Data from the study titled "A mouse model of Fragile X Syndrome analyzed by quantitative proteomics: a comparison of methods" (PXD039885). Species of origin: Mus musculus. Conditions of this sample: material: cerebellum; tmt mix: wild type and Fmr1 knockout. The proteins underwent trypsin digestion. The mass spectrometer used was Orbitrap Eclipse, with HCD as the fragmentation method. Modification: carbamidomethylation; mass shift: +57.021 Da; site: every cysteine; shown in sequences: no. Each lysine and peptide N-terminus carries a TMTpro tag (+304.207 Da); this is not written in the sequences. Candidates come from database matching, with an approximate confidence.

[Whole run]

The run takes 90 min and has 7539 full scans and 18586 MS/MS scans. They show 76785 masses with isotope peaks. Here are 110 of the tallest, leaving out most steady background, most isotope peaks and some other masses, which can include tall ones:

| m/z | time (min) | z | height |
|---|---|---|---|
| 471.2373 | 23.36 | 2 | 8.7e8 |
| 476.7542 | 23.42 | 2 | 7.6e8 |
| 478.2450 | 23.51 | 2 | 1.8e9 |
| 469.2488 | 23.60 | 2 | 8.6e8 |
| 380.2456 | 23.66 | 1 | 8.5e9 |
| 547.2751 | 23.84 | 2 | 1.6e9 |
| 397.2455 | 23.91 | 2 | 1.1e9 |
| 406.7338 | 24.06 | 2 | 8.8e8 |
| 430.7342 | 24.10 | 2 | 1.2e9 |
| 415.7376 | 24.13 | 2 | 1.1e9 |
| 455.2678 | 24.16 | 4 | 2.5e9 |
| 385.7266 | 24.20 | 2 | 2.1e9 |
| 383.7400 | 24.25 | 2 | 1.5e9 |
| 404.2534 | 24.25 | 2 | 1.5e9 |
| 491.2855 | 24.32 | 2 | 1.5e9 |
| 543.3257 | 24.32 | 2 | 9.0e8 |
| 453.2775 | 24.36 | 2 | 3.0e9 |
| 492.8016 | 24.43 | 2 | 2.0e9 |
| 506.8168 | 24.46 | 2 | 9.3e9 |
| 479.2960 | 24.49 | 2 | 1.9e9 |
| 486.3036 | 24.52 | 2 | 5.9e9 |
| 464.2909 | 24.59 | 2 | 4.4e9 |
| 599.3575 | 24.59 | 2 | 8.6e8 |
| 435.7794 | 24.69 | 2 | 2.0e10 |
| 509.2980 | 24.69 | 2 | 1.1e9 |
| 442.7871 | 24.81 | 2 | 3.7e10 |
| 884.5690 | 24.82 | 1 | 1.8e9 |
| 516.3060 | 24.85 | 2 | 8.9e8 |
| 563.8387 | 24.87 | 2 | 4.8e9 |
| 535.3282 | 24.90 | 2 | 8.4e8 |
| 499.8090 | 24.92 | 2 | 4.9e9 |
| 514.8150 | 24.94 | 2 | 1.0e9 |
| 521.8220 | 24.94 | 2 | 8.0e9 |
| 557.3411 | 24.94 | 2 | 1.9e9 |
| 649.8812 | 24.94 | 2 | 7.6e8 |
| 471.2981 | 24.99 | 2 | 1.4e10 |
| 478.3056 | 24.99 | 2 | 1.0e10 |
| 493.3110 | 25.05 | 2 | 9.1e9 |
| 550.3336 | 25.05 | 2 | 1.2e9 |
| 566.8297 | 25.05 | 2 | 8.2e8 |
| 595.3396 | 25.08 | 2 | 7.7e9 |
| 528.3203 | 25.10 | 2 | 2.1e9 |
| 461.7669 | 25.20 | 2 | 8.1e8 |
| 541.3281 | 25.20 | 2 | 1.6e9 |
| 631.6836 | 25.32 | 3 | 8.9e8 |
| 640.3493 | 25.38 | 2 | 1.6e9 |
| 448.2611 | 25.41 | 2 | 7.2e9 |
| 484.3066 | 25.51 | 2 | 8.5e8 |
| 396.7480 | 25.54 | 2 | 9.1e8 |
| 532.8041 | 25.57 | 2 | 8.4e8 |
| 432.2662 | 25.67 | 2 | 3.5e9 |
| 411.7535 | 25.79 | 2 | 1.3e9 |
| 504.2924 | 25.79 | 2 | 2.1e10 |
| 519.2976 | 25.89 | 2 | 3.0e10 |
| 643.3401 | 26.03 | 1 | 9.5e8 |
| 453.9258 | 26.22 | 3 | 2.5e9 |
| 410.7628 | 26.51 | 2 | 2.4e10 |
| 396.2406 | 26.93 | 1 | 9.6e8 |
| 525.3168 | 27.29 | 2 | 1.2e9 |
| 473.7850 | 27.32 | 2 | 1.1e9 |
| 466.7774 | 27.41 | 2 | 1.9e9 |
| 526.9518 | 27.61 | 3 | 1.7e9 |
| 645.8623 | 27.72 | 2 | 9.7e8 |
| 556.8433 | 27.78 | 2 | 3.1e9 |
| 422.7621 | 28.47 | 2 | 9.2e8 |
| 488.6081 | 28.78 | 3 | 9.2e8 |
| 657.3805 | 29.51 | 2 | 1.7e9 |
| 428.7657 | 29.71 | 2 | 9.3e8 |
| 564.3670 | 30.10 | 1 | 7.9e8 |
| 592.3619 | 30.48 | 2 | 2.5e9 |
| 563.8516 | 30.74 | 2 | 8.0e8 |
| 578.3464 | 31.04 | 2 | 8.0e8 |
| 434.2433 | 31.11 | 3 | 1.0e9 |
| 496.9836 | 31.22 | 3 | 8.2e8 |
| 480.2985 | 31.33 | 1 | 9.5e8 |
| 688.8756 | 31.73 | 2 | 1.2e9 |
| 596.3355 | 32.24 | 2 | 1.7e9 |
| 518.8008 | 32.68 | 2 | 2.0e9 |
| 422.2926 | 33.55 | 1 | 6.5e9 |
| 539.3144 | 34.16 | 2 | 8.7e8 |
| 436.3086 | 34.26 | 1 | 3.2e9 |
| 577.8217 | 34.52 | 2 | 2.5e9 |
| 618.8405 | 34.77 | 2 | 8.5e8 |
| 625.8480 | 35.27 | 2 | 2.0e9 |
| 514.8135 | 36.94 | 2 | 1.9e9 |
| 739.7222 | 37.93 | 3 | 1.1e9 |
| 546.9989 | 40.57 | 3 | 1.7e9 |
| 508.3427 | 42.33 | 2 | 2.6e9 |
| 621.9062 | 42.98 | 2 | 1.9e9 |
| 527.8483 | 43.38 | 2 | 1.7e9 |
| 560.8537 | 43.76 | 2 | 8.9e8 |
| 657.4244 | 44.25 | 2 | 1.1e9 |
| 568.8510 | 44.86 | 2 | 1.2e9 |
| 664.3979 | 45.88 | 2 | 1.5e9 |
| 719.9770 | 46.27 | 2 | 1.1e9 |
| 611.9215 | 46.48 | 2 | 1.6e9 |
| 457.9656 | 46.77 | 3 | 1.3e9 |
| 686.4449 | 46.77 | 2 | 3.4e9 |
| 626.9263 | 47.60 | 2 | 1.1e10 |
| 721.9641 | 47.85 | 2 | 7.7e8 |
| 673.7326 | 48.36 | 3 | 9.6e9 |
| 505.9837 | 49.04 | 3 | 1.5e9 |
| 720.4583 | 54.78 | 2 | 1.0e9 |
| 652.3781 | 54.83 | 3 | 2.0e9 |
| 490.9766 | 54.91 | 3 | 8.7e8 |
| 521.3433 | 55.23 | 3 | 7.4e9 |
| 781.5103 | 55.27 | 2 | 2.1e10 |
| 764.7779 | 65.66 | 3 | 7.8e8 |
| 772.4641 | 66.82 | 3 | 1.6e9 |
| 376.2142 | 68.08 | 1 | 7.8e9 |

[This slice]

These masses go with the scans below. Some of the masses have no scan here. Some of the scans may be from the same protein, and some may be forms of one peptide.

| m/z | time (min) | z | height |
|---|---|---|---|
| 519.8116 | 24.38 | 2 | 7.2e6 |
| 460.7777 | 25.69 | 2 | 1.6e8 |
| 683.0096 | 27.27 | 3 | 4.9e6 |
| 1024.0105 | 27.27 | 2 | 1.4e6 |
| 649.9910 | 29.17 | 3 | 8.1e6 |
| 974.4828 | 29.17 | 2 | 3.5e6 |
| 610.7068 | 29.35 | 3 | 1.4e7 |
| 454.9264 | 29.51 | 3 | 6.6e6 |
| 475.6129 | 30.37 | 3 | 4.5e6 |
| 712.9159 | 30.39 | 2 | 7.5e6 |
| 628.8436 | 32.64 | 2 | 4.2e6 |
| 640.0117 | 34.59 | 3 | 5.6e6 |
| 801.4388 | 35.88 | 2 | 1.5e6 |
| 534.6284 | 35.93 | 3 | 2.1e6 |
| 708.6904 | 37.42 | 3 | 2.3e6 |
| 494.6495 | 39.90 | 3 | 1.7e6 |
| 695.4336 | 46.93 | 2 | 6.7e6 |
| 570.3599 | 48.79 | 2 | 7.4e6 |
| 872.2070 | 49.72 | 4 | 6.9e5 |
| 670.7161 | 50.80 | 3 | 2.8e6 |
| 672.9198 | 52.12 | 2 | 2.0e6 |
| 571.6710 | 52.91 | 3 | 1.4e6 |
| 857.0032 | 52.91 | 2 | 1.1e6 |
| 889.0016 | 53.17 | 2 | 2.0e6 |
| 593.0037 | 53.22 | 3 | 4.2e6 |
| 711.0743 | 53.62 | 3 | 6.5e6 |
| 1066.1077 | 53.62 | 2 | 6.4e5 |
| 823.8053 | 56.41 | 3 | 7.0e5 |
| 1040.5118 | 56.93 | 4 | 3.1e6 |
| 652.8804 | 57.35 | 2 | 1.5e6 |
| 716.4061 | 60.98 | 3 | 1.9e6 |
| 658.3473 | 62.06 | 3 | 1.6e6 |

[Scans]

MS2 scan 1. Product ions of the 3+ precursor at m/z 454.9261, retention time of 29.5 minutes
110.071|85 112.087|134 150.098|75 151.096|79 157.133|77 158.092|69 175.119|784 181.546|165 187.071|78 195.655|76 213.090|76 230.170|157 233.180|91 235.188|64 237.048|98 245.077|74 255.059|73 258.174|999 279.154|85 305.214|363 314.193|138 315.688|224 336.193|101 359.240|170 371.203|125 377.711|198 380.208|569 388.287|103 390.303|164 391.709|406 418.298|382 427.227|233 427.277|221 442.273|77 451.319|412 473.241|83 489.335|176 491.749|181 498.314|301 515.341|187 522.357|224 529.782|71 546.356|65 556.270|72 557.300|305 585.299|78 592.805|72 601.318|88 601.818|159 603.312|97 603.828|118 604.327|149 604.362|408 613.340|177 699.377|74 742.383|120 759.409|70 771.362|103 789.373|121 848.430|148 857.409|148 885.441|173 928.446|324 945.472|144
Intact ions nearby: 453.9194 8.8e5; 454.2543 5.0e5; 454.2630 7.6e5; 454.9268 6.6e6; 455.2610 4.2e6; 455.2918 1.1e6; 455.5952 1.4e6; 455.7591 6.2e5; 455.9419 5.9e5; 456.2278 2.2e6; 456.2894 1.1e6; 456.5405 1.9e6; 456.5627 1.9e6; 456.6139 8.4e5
Fragment annotation: y4²⁺ 258.174, y1 175.119, y6²⁺ 380.208, b3 604.362, b1 418.298, whole tag 305.214, y8-NH3 928.446, y4-NH3 498.314, y5²⁺ 315.688, y3-NH3 427.277, y4 515.341, y5-NH3 613.340, b2 489.335, a1 390.303, b5 848.430, y7-NH3 857.409, y8 945.472, y2-NH3 314.193, imm(R-NH3) 112.087, y6-H2O²⁺ 371.203, y6-NH3 742.383, y8²⁺ 473.241, int AD 187.071, int DE 245.077, y6 759.409, y1-NH3 158.092
Assignment: IADEDALRR
Certainty: 0.99
Source protein: E3 ubiquitin-protein ligase BRE1B (Rnf40, Q3U319)

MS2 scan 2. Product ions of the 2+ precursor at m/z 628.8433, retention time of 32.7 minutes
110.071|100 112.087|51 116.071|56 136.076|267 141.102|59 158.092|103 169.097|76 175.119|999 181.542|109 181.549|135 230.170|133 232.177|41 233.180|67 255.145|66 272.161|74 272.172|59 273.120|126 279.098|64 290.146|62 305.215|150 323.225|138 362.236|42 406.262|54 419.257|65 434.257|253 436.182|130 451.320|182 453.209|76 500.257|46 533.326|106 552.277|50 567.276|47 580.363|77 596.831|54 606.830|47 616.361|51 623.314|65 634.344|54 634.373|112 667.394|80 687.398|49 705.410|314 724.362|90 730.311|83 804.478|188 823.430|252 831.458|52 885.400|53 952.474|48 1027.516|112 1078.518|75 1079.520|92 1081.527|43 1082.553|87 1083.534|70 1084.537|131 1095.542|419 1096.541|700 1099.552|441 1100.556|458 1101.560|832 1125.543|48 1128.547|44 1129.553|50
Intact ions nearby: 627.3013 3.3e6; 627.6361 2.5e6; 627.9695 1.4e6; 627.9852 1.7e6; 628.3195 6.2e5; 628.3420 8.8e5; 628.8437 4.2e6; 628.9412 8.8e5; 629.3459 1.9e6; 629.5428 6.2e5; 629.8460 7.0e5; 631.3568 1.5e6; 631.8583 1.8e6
Fragment annotation: y1 175.119, b4 705.410, imm(Y) 136.076, b1 434.257, y7 823.430, b5 804.478, whole tag 305.215, y3-NH3 436.182, y2-NH3 273.120, b3 634.373, b2 533.326, y1-NH3 158.092, y6 724.362, y3 453.209, int VTA 272.161, y5 623.314, y2 290.146, a1 406.262, b3-H2O 616.361, imm(R-NH3) 112.087, y4 552.277, b4-H2O 687.398
Assignment: EVTAVYDR
Certainty: 0.99
Source protein: Pre-mRNA-processing factor 39 (Prpf39, Q8K2Z2)

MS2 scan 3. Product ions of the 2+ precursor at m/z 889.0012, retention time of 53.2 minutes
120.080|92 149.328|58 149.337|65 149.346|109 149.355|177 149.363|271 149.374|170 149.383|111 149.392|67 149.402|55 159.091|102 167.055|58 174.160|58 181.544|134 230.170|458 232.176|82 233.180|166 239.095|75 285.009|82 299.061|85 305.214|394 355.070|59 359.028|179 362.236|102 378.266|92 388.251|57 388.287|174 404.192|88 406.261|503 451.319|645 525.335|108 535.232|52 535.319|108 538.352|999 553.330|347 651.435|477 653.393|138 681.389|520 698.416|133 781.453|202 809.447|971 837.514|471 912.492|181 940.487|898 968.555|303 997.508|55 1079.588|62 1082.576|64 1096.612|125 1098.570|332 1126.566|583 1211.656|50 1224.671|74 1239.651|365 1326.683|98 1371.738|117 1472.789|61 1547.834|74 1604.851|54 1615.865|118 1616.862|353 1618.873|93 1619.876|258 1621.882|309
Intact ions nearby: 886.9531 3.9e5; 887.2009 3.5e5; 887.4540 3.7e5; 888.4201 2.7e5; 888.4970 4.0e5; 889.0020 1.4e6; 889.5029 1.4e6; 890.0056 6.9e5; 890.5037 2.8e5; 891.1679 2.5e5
Fragment annotation: y2 538.352, b4 809.447, b5 940.487, y1 451.319, b6 1126.566, b3 681.389, b1 406.261, y3 651.435, y4 837.514, whole tag 305.214, b7 1239.651, b2 553.330, a6 1098.570, y5 968.555, a4 781.453, a5 912.492, a3 653.393, y6 1096.612, y8 1371.738, b2-H2O 535.319, a2 525.335, imm(W) 159.091, b8 1326.683, a1 378.266, imm(F) 120.080, int FQQ 404.192, y7 1224.671, y6-NH3 1079.588, int FQQM 535.232, a7 1211.656
Assignment: TFQQMWISK
Certainty: 0.99
Source protein: Actin, cytoplasmic 1 (Actb, P60710) (or a close relative)

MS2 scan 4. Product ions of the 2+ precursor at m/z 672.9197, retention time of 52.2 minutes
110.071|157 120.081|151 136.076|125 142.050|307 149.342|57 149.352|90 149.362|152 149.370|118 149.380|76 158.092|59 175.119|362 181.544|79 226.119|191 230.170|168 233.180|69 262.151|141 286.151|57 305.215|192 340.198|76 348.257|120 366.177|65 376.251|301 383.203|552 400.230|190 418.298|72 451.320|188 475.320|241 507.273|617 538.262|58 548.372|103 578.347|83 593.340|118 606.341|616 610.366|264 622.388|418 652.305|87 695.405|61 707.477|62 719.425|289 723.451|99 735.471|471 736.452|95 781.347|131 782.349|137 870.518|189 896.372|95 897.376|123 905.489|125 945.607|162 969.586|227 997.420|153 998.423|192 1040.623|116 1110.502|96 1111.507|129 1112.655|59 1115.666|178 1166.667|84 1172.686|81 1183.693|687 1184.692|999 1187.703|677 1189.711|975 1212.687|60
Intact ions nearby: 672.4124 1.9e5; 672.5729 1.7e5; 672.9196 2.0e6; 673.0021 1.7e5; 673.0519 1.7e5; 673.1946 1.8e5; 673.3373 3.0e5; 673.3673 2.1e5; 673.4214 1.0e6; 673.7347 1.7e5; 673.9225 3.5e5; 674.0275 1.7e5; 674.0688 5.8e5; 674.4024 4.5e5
Fragment annotation: y3-NH3 383.203, b4 735.471, b3 622.388, y1 175.119, b1 376.251, y5 610.366, b2 475.320, y8 969.586, whole tag 305.215, y3 400.230, y7 870.518, b6 945.607, imm(F) 120.081, a1 348.257, y5-NH3 593.340, y6 723.451, a4 707.477, y1-NH3 158.092, y2-NH3 286.151
Assignment: AVFLPLPQR
Certainty: 0.99
Source protein: Secretion-regulating guanine nucleotide exchange factor (Sergef, Q80YD6)

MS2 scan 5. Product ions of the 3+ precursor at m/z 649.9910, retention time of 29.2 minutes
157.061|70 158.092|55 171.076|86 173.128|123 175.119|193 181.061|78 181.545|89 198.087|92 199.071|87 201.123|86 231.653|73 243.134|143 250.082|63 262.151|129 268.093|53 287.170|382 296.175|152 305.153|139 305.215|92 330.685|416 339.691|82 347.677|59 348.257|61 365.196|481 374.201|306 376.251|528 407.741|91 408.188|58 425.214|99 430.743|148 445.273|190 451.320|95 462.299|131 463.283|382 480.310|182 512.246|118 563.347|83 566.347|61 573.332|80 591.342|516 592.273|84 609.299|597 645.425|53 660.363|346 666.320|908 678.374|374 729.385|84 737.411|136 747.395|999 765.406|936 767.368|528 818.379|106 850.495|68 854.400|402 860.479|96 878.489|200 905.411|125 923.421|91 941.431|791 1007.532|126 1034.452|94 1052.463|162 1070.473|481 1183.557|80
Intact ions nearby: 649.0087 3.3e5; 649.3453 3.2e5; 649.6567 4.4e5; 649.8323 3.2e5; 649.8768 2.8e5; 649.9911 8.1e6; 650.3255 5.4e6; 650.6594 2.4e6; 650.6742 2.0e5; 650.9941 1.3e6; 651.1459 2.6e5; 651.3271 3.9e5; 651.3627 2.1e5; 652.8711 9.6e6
Fragment annotation: b5-H2O 747.395, b5 765.406, y6 666.320, y9 941.431, y5 609.299, b1 376.251, y7 767.368, b3 591.342, y10 1070.473, y8 854.400, b2 463.283, b4 678.374, b4-H2O 660.363, b6 878.489, y1 175.119, b2-H2O 445.273, y10-H2O 1052.463, int LE 243.134, y5²⁺ 305.153, a5 737.411, y2 262.151, b7 1007.532, int SL-CO 173.128, y4 512.246, y3 425.214, b6-H2O 860.479, whole tag 305.215, y9-H2O 923.421, int SL 201.123, a3 563.347, b3-H2O 573.332, y11 1183.557, a6 850.495, a1 348.257, y3-NH3 408.188, y1-NH3 158.092
Assignment: ASQSSLESSTGPSYSR
Certainty: 0.99
Source protein: Regulating synaptic membrane exocytosis protein 2 (Rims2, Q9EQZ7)

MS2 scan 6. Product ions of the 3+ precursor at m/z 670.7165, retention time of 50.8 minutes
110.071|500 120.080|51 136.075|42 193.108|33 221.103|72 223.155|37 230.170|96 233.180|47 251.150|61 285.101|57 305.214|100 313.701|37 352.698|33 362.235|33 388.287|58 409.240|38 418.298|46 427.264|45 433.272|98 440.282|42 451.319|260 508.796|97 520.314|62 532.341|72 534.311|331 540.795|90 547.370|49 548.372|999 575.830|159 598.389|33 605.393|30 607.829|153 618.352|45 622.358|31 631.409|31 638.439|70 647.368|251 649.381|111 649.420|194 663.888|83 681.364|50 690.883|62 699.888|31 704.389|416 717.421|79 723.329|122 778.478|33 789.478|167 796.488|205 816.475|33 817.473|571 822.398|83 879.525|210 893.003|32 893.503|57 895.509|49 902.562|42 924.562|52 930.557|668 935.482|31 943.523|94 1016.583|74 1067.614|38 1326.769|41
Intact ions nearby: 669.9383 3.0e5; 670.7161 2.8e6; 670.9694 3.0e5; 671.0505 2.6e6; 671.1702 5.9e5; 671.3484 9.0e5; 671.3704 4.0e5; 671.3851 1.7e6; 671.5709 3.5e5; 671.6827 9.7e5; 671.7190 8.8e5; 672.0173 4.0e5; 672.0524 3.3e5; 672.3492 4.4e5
Fragment annotation: y2 548.372, b7 930.557, b6 817.473, imm(H) 110.071, b5 704.389, b8²⁺ 534.311, y1 451.319, b4 647.368, y5-CH4SO 879.525, y4 796.488, y3 649.420, a6 789.478, b9²⁺ 607.829, parent-CH4SO³⁺ 649.381, whole tag 305.214, b2 433.272, y6-CH4SO²⁺ 508.796, y5 943.523, y6²⁺ 540.795, y6-CH4SO 1016.583, b3 532.341, int LH 251.150, int HM(ox) 285.101, imm(F) 120.080, b10²⁺ 681.364, a7 902.562, b8 1067.614, int LH-CO 223.155, y4-H2O 778.478, b1 362.235, y3-H2O 631.409
Assignment: GAVDGILHM(ox)FTPK
Certainty: 0.99
Source protein: Sodium-dependent neutral amino acid transporter SLC6A17 (Slc6a17, Q8BJI1)

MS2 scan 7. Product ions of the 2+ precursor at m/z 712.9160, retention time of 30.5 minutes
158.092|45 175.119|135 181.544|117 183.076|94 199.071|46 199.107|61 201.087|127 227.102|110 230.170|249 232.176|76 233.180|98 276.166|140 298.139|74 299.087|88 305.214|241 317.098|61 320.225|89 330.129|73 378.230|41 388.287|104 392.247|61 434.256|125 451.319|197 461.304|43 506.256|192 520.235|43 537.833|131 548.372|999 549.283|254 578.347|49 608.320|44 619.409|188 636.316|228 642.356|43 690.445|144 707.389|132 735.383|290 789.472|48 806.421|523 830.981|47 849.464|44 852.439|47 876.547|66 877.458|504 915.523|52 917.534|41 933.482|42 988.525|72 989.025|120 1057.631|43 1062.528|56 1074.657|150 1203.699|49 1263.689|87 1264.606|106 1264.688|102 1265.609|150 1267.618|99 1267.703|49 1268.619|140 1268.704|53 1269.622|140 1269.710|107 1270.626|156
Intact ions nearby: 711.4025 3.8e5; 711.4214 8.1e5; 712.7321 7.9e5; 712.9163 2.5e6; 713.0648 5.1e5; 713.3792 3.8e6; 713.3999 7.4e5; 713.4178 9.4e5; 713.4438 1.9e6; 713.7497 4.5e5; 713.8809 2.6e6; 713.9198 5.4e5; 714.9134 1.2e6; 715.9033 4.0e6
Fragment annotation: y2 548.372, b5 806.421, b6 877.458, b4 735.383, b2 549.283, whole tag 305.214, b3 636.316, y1 451.319, y3 619.409, y4 690.445, a4 707.389, b1 434.256, y6 876.547, a3 608.320, a6 849.464
Assignment: EDSVAAPK
Certainty: 0.99
Source protein: Rho GTPase-activating protein 23 (Arhgap23, Q69ZH9)

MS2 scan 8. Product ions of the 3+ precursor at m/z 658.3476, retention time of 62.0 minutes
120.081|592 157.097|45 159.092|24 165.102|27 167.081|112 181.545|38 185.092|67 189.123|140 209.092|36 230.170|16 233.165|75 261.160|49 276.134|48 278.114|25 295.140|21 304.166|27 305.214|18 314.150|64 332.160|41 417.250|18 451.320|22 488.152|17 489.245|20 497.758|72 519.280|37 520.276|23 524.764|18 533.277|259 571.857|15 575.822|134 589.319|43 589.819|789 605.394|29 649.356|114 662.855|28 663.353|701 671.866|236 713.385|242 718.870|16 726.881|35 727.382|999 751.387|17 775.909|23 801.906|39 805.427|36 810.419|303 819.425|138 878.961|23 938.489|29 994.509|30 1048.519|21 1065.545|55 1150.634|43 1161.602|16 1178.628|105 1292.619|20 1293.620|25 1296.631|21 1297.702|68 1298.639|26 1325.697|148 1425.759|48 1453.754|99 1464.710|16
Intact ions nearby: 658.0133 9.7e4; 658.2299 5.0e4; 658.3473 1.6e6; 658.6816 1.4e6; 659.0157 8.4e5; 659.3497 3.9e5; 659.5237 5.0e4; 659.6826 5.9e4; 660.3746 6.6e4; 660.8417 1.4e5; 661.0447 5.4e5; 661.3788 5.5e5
Fragment annotation: b9²⁺ 727.382, b7²⁺ 589.819, b8²⁺ 663.353, imm(F) 120.081, b11-H2O²⁺ 810.419, b6²⁺ 533.277, b8 1325.697, y2 189.123, b11²⁺ 819.425, int PS-H2O 167.081, b7 1178.628, b9 1453.754, int IF-CO 233.165, b5²⁺ 497.758, a8 1297.702, int PS 185.092, int PSF-H2O 314.150, b6 1065.545, int IF 261.160, int FQ 276.134, a9 1425.759, int PS-CO 157.097, a7 1150.634, int PSF 332.160, b5 994.509, b10²⁺ 775.909, y5 520.276, b6-NH3 1048.519, b5-NH3²⁺ 489.245, whole tag 305.214, b6-NH3²⁺ 524.764, b3-NH3 751.387, b9-NH3²⁺ 718.870, b7-NH3 1161.602
Assignment: FRCPEAIFQPSFLG
Certainty: 0.50
Close rivals: FRCPEALFQPSFLG, probability 0.50
Mass alone cannot separate the I and L versions.
Source protein: Actin, cytoplasmic 1 (Actb, P60710) (or a close relative)

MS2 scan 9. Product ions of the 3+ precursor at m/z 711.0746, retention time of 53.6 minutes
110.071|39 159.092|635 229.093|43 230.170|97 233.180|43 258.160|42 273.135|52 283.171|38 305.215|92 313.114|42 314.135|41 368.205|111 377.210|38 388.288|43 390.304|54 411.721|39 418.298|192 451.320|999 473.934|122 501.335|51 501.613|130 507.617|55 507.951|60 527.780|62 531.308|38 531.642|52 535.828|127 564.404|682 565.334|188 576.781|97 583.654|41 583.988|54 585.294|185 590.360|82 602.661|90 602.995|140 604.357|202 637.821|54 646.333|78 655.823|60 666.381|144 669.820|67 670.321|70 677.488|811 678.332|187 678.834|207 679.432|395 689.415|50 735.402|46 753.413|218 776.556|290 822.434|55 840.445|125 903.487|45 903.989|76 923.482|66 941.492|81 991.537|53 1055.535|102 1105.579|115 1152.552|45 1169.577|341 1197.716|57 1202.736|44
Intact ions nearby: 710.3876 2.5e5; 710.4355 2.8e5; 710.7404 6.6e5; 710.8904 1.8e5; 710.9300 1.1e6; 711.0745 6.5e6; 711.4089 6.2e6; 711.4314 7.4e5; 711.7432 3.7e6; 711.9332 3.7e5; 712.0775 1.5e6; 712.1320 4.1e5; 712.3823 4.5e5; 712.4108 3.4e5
Fragment annotation: y1 451.320, y3 677.488, y2 564.404, imm(W) 159.092, b8 1169.577, y4 776.556, b4 753.413, b1 418.298, b2 565.334, b3 666.381, b5 840.445, b8-CH4SO 1105.579, b7 1055.535, whole tag 305.215, b6 941.492, b6-H2O 923.482, b5-H2O 822.434, a1 390.304, b7-CH4SO 991.537, b2-CH4SO 501.335, b4-CH4SO 689.415, b4-H2O 735.402, b8-NH3 1152.552, int NN 229.093
Assignment: LM(ox)TSSTNNWVLIK
Certainty: 0.99
Source protein: AP-3 complex subunit delta-1 (Ap3d1, O54774)

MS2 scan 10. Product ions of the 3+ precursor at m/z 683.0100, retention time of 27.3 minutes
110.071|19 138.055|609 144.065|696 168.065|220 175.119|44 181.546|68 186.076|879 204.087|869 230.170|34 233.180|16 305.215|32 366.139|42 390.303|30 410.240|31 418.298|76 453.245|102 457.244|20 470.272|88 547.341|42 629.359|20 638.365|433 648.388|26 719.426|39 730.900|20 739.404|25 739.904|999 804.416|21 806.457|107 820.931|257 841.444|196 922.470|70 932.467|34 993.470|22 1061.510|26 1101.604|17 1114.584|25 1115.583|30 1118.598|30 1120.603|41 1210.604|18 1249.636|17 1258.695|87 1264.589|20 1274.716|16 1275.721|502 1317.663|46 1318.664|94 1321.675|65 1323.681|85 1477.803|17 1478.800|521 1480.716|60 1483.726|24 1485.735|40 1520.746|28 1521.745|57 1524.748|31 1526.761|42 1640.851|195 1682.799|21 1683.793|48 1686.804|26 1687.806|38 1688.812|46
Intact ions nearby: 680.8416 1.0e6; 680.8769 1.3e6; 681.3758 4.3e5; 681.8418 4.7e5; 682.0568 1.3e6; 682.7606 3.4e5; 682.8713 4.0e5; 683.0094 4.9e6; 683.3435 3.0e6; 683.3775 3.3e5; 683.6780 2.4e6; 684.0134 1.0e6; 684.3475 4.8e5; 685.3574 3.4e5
Fragment annotation: Y1²⁺ 739.904, HexNAc-H2O oxonium 186.076, HexNAc oxonium 204.087, HexNAc fragment oxonium 144.065, HexNAc fragment oxonium 138.055, Y1 1478.800, Y0 1275.721, Y0²⁺ 638.365, HexNAc-2H2O oxonium 168.065, b5 806.457, y4-NH3 453.245, y4 470.272, b1 418.298, y1 175.119, HexHexNAc oxonium 366.139, b2 547.341, b4 719.426, whole tag 305.215, a1 390.303, b3 648.388, b8 1101.604
Assignment: LETASPPTR plus O-linked sugar of composition HexNAc3Hex1 (+771.291 Da), site not determined
Certainty: 0.90
Source protein: Dystroglycan 1 (Dag1, Q62165)

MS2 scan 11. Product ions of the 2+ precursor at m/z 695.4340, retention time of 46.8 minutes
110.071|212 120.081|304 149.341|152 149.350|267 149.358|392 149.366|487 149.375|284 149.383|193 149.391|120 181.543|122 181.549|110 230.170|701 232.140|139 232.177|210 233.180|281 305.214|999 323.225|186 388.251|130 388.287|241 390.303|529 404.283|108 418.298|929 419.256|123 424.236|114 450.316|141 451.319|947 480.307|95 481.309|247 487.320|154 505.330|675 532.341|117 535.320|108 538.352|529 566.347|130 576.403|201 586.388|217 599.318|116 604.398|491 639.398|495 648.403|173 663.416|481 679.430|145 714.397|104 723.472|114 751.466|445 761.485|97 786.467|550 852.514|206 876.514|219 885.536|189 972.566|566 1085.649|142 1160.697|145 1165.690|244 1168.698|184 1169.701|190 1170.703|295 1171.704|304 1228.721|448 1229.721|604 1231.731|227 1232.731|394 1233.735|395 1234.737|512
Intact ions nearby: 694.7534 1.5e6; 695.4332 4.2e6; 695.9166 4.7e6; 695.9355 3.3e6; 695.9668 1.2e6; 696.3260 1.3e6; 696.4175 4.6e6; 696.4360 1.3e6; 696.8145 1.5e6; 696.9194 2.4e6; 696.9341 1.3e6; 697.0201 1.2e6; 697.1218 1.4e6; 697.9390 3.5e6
Fragment annotation: whole tag 305.214, y1 451.319, b1 418.298, b2 505.330, y6 972.566, y4 786.467, a1 390.303, y2 538.352, y3 639.398, b3 604.398, b4 751.466, imm(F) 120.081, b3-H2O 586.388, b5 852.514, a3 576.403, y5 885.536, b2-H2O 487.320, a4 723.472
Assignment: ISVFTSK
Certainty: 0.99
Source protein: Regulating synaptic membrane exocytosis protein 2 (Rims2, Q9EQZ7)

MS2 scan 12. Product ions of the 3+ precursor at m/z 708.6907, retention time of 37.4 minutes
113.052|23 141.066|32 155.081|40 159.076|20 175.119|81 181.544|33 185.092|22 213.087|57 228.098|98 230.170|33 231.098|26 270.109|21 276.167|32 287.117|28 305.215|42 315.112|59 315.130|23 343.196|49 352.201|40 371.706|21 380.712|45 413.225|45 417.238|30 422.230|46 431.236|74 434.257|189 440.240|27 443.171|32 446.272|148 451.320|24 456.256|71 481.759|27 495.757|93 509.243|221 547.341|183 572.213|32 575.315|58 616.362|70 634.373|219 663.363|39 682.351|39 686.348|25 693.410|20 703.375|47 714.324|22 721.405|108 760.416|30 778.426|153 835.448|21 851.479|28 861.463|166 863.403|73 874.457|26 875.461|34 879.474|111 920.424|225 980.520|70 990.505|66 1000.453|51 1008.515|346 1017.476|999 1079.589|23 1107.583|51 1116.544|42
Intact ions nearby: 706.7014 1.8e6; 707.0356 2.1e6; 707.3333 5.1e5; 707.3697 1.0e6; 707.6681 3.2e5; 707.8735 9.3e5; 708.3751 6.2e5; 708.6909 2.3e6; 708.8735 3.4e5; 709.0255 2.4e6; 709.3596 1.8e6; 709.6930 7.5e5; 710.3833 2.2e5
Fragment annotation: y9 1017.476, b7 1008.515, y8 920.424, y9²⁺ 509.243, b3 634.373, b1 434.257, b2 547.341, b6-H2O 861.463, b5 778.426, y4 446.272, b6 879.474, b4 721.405, y1 175.119, y7 863.403, b3-H2O 616.362, a7 980.520, b7-H2O 990.505, int PGC 315.112, y5 575.315, int TE-H2O 213.087, y9-NH3 1000.453, b8 1107.583, y6 703.375, y10 1116.544, whole tag 305.215, int PG 155.081, int PGCQE 572.213, int GT-H2O 141.066, int PGCQ 443.171, y2 276.167, b5-H2O 760.416, a6 851.479, int TE 231.098, y6-NH3 686.348, int QEG 315.130, a8 1079.589, a4 693.410, int GT 159.076
Assignment: ELSSGTEVPGCQEGLTR
Certainty: 0.99
Source protein: E3 ubiquitin-protein ligase BRE1B (Rnf40, Q3U319)

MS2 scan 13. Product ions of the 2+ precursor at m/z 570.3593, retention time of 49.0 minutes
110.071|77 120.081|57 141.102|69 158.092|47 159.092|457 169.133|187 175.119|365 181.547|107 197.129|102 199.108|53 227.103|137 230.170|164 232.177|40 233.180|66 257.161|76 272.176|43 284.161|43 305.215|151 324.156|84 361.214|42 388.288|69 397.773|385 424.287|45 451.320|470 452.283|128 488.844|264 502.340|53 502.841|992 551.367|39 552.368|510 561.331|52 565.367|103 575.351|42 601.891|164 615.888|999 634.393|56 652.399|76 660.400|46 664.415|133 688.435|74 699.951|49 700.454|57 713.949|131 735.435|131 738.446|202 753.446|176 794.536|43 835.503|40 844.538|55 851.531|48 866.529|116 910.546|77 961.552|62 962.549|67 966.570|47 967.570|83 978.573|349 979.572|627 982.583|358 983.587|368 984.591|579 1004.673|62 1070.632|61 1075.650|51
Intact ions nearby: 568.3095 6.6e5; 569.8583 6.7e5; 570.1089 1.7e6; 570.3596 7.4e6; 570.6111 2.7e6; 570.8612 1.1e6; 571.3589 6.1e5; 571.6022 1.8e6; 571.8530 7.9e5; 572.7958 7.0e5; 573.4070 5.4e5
Fragment annotation: y1 175.119, b4 753.446, whole tag 305.215, b4-H2O 735.435, b1 452.283, b5 866.529, b2 565.367, b3 652.399, y2-NH3 257.161, y6 688.435, imm(F) 120.081, b3-H2O 634.393, y1-NH3 158.092, a1 424.287, y5 575.351
Assignment: FISTLVR
Certainty: 0.90
Source protein: C2 domain-containing protein 2 (C2cd2, E9Q3C1)

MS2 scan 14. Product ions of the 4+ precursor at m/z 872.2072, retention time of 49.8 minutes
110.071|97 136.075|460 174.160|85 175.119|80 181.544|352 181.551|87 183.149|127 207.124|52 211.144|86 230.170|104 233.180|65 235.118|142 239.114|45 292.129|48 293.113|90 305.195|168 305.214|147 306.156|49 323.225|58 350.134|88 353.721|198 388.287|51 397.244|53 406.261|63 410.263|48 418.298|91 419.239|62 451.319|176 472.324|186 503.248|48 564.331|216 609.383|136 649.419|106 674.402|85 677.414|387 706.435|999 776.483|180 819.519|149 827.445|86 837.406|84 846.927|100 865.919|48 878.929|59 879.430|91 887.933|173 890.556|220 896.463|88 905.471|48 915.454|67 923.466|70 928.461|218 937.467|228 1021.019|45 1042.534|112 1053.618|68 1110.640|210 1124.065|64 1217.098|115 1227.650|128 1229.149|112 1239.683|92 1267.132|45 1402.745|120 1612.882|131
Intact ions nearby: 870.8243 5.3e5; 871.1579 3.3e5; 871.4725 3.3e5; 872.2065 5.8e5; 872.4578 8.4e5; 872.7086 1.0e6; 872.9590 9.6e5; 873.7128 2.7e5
Fragment annotation: y6 706.435, imm(Y) 136.075, b4 677.414, b16²⁺ 937.467, y8 890.556, b16-H2O²⁺ 928.461, b3 564.331, y10 1110.640, y6²⁺ 353.721, y4 472.324, b5 776.483, b15²⁺ 887.933, y5²⁺ 305.195, y7 819.519, whole tag 305.214, int PH 235.118, y5 609.383, y14 1612.882, int PI-CO 183.149, y12 1402.745, b21²⁺ 1217.098, b18²⁺ 1042.534, a4 649.419, imm(H) 110.071, y11 1239.683, b15-H2O²⁺ M+1 879.430, int YE 293.113, int YEG 350.134, int PI 211.144, b14²⁺ 837.406, y1 175.119, y9 1053.618, b19²⁺ 1124.065, b1 406.261, int ALPH 419.239, b15-H2O²⁺ 878.929, int PH-CO 207.124, int PHA 306.156, int GYA 292.129, y7²⁺ 410.263, int PIYE 503.248, int TH 239.114
Assignment: TTGIVM(ox)DSGD(-h2o)GVTHTVPIYEGYALPHAILR
Certainty: 0.40
Close rivals: TTGIVM(ox)D(-h2o)SGDGVTHTVPIYEGYALPHAILR, probability 0.40
The fragments leave the site open.
Source protein: Actin, cytoplasmic 1 (Actb, P60710) (or a close relative)

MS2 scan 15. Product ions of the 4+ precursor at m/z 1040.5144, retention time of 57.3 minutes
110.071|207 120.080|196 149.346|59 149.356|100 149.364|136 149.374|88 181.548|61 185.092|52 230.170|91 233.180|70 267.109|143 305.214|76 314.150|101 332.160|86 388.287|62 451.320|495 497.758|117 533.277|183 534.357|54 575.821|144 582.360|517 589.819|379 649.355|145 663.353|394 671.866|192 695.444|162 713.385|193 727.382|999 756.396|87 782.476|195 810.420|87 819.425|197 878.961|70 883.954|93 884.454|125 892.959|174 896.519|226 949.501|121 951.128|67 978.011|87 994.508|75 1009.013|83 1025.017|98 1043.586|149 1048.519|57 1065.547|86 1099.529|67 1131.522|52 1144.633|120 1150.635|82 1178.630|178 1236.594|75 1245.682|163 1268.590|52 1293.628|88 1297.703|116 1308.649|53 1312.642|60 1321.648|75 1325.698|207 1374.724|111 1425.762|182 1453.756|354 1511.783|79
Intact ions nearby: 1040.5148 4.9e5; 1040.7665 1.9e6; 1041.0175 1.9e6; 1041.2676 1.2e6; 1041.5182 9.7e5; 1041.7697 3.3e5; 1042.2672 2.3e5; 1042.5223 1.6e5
Fragment annotation: b9²⁺ 727.382, y2 582.360, y1 451.320, b8²⁺ 663.353, b7²⁺ 589.819, b9 1453.756, y5 896.519, b8 1325.698, imm(H) 110.071, b11²⁺ 819.425, imm(F) 120.080, y4 782.476, b6²⁺ 533.277, a9 1425.762, b7 1178.630, b12²⁺ 892.959, y8 1245.682, y3 695.444, y6 1043.586, int HE 267.109, b12-H2O²⁺ M+1 884.454, b13²⁺ 949.501, y7 1144.633, b5²⁺ 497.758, a8 1297.703, y9 1374.724, int PSF-H2O 314.150, b12-H2O²⁺ 883.954, b14²⁺ 978.011, b11-H2O²⁺ 810.420, y10²⁺ 756.396, b6 1065.547, int PSF 332.160, a7 1150.635, y10 1511.783, whole tag 305.214, b5 994.508, y29³⁺ 1236.594, y17-CH4SO²⁺ 1099.529, b6-NH3 1048.519, y17²⁺ 1131.522, int PS 185.092
Assignment: FRCPEALFQPSFLGM(ox)ESCGIHETTFNSIMK
Certainty: 0.99
Source protein: Actin, cytoplasmic 1 (Actb, P60710) (or a close relative)

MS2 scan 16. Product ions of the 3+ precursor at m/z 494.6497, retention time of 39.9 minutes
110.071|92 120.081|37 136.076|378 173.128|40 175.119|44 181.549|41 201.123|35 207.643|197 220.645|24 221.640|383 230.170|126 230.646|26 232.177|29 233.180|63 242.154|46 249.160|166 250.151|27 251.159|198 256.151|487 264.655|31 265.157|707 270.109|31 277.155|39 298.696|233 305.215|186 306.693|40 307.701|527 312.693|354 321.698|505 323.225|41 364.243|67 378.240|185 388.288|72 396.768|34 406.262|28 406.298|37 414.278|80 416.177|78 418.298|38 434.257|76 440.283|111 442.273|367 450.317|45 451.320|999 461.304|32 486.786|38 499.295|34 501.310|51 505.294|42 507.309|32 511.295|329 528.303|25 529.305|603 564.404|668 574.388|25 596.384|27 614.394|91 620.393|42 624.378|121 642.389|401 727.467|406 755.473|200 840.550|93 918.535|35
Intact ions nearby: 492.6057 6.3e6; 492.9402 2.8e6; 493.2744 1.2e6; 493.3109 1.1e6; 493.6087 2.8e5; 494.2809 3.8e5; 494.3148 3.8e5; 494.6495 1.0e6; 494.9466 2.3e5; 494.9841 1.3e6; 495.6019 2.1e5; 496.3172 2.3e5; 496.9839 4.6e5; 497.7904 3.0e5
Fragment annotation: y1 451.320, b2²⁺ 265.157, y2 564.404, b2 529.305, b3²⁺ 321.698, b2-H2O²⁺ 256.151, y3 727.467, b3 642.389, b1²⁺ 221.640, imm(Y) 136.076, b1 442.273, b3-H2O²⁺ 312.693, b2-H2O 511.295, b4 755.473, whole tag 305.215, b4²⁺ 378.240, int LY-CO 249.160, b3-H2O 624.378, y4 840.550, imm(H) 110.071, a3 614.394, a1 414.278, a2 501.310, int SL-CO 173.128, int LY 277.155, int SL 201.123, b5 918.535, b6-H2O²⁺ 507.309
Assignment: HSLLYLK
Certainty: 0.99
Source protein: Serine/threonine-protein kinase LMTK1 (Aatk, Q80YE4)

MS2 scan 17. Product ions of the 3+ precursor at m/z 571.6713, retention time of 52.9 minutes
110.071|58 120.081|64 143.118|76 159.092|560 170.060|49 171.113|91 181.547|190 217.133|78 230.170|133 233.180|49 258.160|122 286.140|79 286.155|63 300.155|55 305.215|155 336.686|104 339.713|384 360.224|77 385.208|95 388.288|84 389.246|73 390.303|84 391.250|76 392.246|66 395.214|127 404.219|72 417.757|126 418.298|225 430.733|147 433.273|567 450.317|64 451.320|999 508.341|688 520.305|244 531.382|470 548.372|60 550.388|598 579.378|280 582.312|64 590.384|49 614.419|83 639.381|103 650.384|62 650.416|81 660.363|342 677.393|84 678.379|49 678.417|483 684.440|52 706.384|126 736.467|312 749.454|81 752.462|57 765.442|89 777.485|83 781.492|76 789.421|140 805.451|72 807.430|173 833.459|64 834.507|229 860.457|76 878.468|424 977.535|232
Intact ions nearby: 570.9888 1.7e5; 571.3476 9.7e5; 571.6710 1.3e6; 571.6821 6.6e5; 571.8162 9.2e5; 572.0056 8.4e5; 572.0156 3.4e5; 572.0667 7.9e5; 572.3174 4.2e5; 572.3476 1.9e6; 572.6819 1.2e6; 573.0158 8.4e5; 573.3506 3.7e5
Fragment annotation: y1 451.320, y2 550.388, imm(W) 159.092, b5 878.468, y3 736.467, b2 520.305, b6 977.535, b4 807.430, whole tag 305.215, b4-H2O 789.421, b3 706.384, y3-NH3²⁺ 360.224, b5-H2O 860.457, b1 392.246
Assignment: SQWTAVWVK
Certainty: 0.99
Source protein: Serine incorporator 1 (Serinc1, Q9QZI8)

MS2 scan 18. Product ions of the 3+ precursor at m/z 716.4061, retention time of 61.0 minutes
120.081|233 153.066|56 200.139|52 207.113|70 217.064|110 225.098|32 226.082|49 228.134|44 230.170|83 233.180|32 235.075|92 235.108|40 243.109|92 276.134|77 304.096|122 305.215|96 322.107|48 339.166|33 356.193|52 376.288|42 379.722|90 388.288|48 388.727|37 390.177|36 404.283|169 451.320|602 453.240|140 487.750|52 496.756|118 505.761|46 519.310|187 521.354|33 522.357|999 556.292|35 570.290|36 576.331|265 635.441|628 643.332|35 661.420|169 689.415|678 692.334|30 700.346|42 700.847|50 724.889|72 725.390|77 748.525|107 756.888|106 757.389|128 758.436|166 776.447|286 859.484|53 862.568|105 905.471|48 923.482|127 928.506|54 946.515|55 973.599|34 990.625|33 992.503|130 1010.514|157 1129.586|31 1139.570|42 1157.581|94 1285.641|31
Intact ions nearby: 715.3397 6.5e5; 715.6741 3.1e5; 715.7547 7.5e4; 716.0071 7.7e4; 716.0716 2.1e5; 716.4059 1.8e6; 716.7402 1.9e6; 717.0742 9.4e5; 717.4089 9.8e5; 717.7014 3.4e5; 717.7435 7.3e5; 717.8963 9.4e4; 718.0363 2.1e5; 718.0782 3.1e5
Fragment annotation: y2 522.357, b4 689.415, y3 635.441, y1 451.320, b5 776.447, b3 576.331, imm(F) 120.081, b2 519.310, a4 661.420, b1 404.283, b5-H2O 758.436, b7 1010.514, b7-H2O 992.503, b6 923.482, int SM(ox)S-H2O 304.096, int SM(ox)-H2O 217.064, y4 748.525, y5 862.568, whole tag 305.215, b8 1157.581, int SM(ox) 235.075, int QN 243.109, int FQ 276.134, int SF-CO 207.113, b7-CH4SO 946.515, b6-CH4SO 859.484, int QNL 356.193, int NL-CO 200.139, b6-H2O 905.471, int SM(ox)S 322.107, int NL 228.134, a1 376.288, b8-H2O 1139.570, int SF 235.108, int FQN 390.177, y6-NH3 973.599, y6 990.625, b9 1285.641, a8 1129.586
Assignment: VDGISM(ox)SFQNLLAK
Certainty: 0.99
Source protein: AP-3 complex subunit delta-1 (Ap3d1, O54774)

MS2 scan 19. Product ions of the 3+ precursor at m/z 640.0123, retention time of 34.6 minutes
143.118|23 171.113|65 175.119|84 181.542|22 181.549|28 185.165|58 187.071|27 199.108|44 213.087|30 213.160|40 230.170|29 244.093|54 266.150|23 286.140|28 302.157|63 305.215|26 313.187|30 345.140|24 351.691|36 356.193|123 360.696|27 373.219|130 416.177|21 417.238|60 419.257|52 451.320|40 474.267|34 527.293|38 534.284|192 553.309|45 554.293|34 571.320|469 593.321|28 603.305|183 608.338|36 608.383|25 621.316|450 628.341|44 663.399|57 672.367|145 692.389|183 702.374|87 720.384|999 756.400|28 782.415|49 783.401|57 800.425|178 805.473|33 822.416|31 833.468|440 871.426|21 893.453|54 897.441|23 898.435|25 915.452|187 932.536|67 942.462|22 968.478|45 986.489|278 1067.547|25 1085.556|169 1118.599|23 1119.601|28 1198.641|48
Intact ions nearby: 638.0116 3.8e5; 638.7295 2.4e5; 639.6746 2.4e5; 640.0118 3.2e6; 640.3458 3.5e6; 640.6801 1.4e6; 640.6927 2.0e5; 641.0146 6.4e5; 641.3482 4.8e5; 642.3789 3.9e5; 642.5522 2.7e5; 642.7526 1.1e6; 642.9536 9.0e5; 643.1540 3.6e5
Fragment annotation: b4 720.384, y5 571.320, b3 621.316, b5 833.468, y9 986.489, b2 534.284, y8 915.452, a4 692.389, b3-H2O 603.305, y7 800.425, y10 1085.556, y6 672.367, y3 373.219, y3-NH3 356.193, b4-H2O 702.374, y1 175.119, b6 932.536, int VA 171.113, int VI-CO 185.165, y7-NH3 783.401, int DQ 244.093, b1 419.257, y7-H2O 782.415, y11 1198.641, y9-H2O 968.478, y5-H2O 553.309, int TP 199.108, int VI 213.160, y5-NH3 554.293, y4 474.267, a5 805.473, b8 M+1 1119.601, int VAD 286.140, a3 593.321, int AD 187.071, whole tag 305.215, y10-H2O 1067.547, int DQT 345.140, b8 1118.599, int VA-CO 143.118, y8-H2O 897.441, int ADQT 416.177
Assignment: NDSVIVADQTPTPTR
Certainty: 0.99
Source protein: Cyclic AMP-dependent transcription factor ATF-2 (Atf2, P16951)

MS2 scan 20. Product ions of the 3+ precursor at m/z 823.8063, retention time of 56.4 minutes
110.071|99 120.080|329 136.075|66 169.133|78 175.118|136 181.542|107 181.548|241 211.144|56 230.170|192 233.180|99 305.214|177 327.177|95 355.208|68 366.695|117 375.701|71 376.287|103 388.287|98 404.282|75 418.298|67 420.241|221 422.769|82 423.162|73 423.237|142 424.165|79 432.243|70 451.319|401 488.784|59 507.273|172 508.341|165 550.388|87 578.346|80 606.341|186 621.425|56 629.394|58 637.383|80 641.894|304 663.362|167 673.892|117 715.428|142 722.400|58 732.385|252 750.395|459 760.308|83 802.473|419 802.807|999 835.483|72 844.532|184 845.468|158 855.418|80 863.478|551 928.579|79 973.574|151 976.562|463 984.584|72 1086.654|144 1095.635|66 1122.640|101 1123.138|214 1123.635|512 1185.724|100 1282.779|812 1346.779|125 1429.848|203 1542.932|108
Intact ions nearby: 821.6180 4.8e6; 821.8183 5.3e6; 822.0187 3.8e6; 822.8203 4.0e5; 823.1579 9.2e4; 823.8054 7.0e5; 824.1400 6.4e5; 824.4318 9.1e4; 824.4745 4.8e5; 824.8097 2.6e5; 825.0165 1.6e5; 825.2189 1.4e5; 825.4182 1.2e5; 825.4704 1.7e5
Fragment annotation: parent-CH4SO³⁺ M+1 802.807, y9-CH4SO 1282.779, b6 863.478, b8 1123.635, b7 976.562, b5 750.395, parent-CH4SO³⁺ 802.473, imm(F) 120.080, y9-CH4SO²⁺ 641.894, b5-H2O 732.385, b1 420.241, y10-CH4SO 1429.848, b3 606.341, y5-CH4SO 844.532, whole tag 305.214, b2 507.273, b4 663.362, b6-H2O 845.468, y6-CH4SO 973.574, y7-CH4SO 1086.654, y1 175.118, y9 1346.779, y9²⁺ 673.892, y11-CH4SO 1542.932, y8-CH4SO 1185.724, a3 578.346, int PVIEGK 928.579, a6 835.483, y3-CH4SO 355.208, a8 1095.635, a5 722.400
Assignment: DSVGSLLFPVIEGKPM(ox)R
Certainty: 0.99
Source protein: Phosphatidylinositol glycan anchor biosynthesis, class G (Pigg, D3Z3Y1)

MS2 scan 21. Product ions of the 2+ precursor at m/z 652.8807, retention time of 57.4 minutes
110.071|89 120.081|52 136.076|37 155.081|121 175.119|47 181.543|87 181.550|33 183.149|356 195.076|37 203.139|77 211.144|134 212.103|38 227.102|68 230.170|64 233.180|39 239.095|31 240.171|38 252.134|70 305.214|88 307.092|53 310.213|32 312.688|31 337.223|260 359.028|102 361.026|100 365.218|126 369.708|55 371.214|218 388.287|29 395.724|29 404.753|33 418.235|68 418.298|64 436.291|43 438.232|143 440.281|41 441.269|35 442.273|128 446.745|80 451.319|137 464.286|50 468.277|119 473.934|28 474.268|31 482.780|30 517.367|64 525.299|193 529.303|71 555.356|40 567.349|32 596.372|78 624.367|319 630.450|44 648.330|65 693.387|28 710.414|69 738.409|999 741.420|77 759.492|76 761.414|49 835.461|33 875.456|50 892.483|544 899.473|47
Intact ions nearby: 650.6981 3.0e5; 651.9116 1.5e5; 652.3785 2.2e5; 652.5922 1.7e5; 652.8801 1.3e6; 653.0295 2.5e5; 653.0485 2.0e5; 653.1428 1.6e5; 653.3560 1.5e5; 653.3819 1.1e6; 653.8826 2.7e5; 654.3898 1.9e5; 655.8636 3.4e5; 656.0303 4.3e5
Fragment annotation: -
Assignment: unassigned

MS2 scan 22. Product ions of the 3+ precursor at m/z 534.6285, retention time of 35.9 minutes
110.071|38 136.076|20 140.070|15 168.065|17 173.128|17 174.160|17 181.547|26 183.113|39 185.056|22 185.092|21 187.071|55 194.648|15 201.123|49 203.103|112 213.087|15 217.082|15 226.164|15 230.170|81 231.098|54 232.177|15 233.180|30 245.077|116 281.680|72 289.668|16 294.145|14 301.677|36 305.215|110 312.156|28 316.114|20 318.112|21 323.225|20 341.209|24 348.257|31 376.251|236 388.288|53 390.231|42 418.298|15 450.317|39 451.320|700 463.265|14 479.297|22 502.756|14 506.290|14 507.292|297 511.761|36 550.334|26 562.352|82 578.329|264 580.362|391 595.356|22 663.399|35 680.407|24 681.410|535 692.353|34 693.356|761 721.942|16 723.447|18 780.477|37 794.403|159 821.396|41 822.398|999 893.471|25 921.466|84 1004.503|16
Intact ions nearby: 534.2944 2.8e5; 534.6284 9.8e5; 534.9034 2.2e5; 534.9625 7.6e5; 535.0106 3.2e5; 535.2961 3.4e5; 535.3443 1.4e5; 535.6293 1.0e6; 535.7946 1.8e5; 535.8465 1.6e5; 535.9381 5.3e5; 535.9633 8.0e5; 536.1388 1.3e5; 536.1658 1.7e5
Fragment annotation: b5 822.398, b4 693.356, y1 451.320, y3 681.410, y2 580.362, b2 507.292, b3 578.329, b1 376.251, a5 794.403, int DE 245.077, int TE-CO 203.103, whole tag 305.215, b6 921.466, y2-H2O 562.352, y2-H2O²⁺ 281.680, int AD 187.071, int TE 231.098, int VT 201.123, int VT-H2O 183.113, y4 780.477, y3-H2O 663.399, a1 348.257, a3 550.334, a6 893.471, y3²⁺ 341.209, a2 479.297, int MAD 318.112, int ADE 316.114, int VT-CO 173.128, b7-H2O 1004.503, int DE-CO 217.082, y1²⁺ 226.164, int TE-H2O 213.087
Assignment: AMADEVTEK
Certainty: 0.99
Source protein: Caveolin-1 (Cav1, P49817)

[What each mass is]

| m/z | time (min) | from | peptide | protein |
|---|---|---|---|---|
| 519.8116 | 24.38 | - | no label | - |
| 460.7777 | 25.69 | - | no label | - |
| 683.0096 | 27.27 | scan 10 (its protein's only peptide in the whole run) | LETASPPTR and O-linked sugar of composition HexNAc3Hex1 (+771.291 Da), position not fixed by the fragments | Dag1 (rests on one peptide) |
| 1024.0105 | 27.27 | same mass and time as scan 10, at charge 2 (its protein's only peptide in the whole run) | LETASPPTR + O-linked sugar of composition HexNAc3Hex1 (+771.291 Da) (site open) | Dag1 (rests on one peptide) |
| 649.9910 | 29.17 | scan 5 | ASQSSLESSTGPSYSR | Rims2 |
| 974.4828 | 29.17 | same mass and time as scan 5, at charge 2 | ASQSSLESSTGPSYSR | Rims2 |
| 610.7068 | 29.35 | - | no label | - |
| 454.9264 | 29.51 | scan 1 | IADEDALRR | Rnf40 |
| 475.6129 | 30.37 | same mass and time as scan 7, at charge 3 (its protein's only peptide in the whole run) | EDSVAAPK | Arhgap23 (rests on one peptide) |
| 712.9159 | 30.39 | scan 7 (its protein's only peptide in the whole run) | EDSVAAPK | Arhgap23 (rests on one peptide) |
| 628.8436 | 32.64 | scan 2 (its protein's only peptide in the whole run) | EVTAVYDR | Prpf39 (rests on one peptide) |
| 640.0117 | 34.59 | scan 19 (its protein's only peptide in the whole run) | NDSVIVADQTPTPTR | Atf2 (rests on one peptide) |
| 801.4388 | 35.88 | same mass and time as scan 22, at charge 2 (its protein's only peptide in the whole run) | AMADEVTEK | Cav1 (rests on one peptide) |
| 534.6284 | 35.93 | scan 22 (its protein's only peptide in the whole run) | AMADEVTEK | Cav1 (rests on one peptide) |
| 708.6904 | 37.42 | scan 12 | ELSSGTEVPGCQEGLTR | Rnf40 |
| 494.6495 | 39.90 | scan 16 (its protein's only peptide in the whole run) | HSLLYLK | Aatk (rests on one peptide) |
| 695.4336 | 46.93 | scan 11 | ISVFTSK | Rims2 |
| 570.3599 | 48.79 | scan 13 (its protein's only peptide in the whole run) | FISTLVR | C2cd2 (rests on one peptide) |
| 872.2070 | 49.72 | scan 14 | TTGIVM(ox)DSGD(-h2o)GVTHTVPIYEGYALPHAILR (site uncertain) | Actb (or a close relative) |
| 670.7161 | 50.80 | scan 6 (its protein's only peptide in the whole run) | GAVDGILHM(ox)FTPK | Slc6a17 (rests on one peptide) |
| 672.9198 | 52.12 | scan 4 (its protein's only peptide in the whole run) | AVFLPLPQR | Sergef (rests on one peptide) |
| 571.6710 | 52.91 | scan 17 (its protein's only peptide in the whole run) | SQWTAVWVK | Serinc1 (rests on one peptide) |
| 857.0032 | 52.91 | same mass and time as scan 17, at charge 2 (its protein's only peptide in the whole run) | SQWTAVWVK | Serinc1 (rests on one peptide) |
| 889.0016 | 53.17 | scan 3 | TFQQMWISK | Actb (or a close relative) |
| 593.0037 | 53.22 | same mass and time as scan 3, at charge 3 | TFQQMWISK | Actb (or a close relative) |
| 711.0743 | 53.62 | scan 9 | LM(ox)TSSTNNWVLIK | Ap3d1 |
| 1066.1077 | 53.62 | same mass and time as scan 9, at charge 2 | LM(ox)TSSTNNWVLIK | Ap3d1 |
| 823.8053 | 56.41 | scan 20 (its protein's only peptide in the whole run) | DSVGSLLFPVIEGKPM(ox)R | Pigg (rests on one peptide) |
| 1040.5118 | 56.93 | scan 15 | FRCPEALFQPSFLGM(ox)ESCGIHETTFNSIMK | Actb (or a close relative) |
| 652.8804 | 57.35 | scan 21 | no label | - |
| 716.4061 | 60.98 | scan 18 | VDGISM(ox)SFQNLLAK | Ap3d1 |
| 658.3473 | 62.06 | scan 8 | FRCPEAIFQPSFLG (I or L uncertain) | Actb (or a close relative) |

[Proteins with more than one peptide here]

- Scans 1 and 12: 2 peptides of E3 ubiquitin-protein ligase BRE1B (Rnf40, Q3U319). These scans cover residues 117-133 and 721-729 of its 1001 residues.
- Scans 3, 8, 14 and 15: 4 peptides of Actin, cytoplasmic 1 (Actb, P60710). These scans cover residues 148-177, 255-284 and 351-359 of its 375 residues. Each could also come from a close relative.
- Scans 5 and 11: 2 peptides of Regulating synaptic membrane exocytosis protein 2 (Rims2, Q9EQZ7). These scans cover residues 1211-1217 and 1514-1529 of its 1530 residues.
- Scans 9 and 18: 2 peptides of AP-3 complex subunit delta-1 (Ap3d1, O54774). These scans cover residues 228-240 and 1120-1133 of its 1199 residues.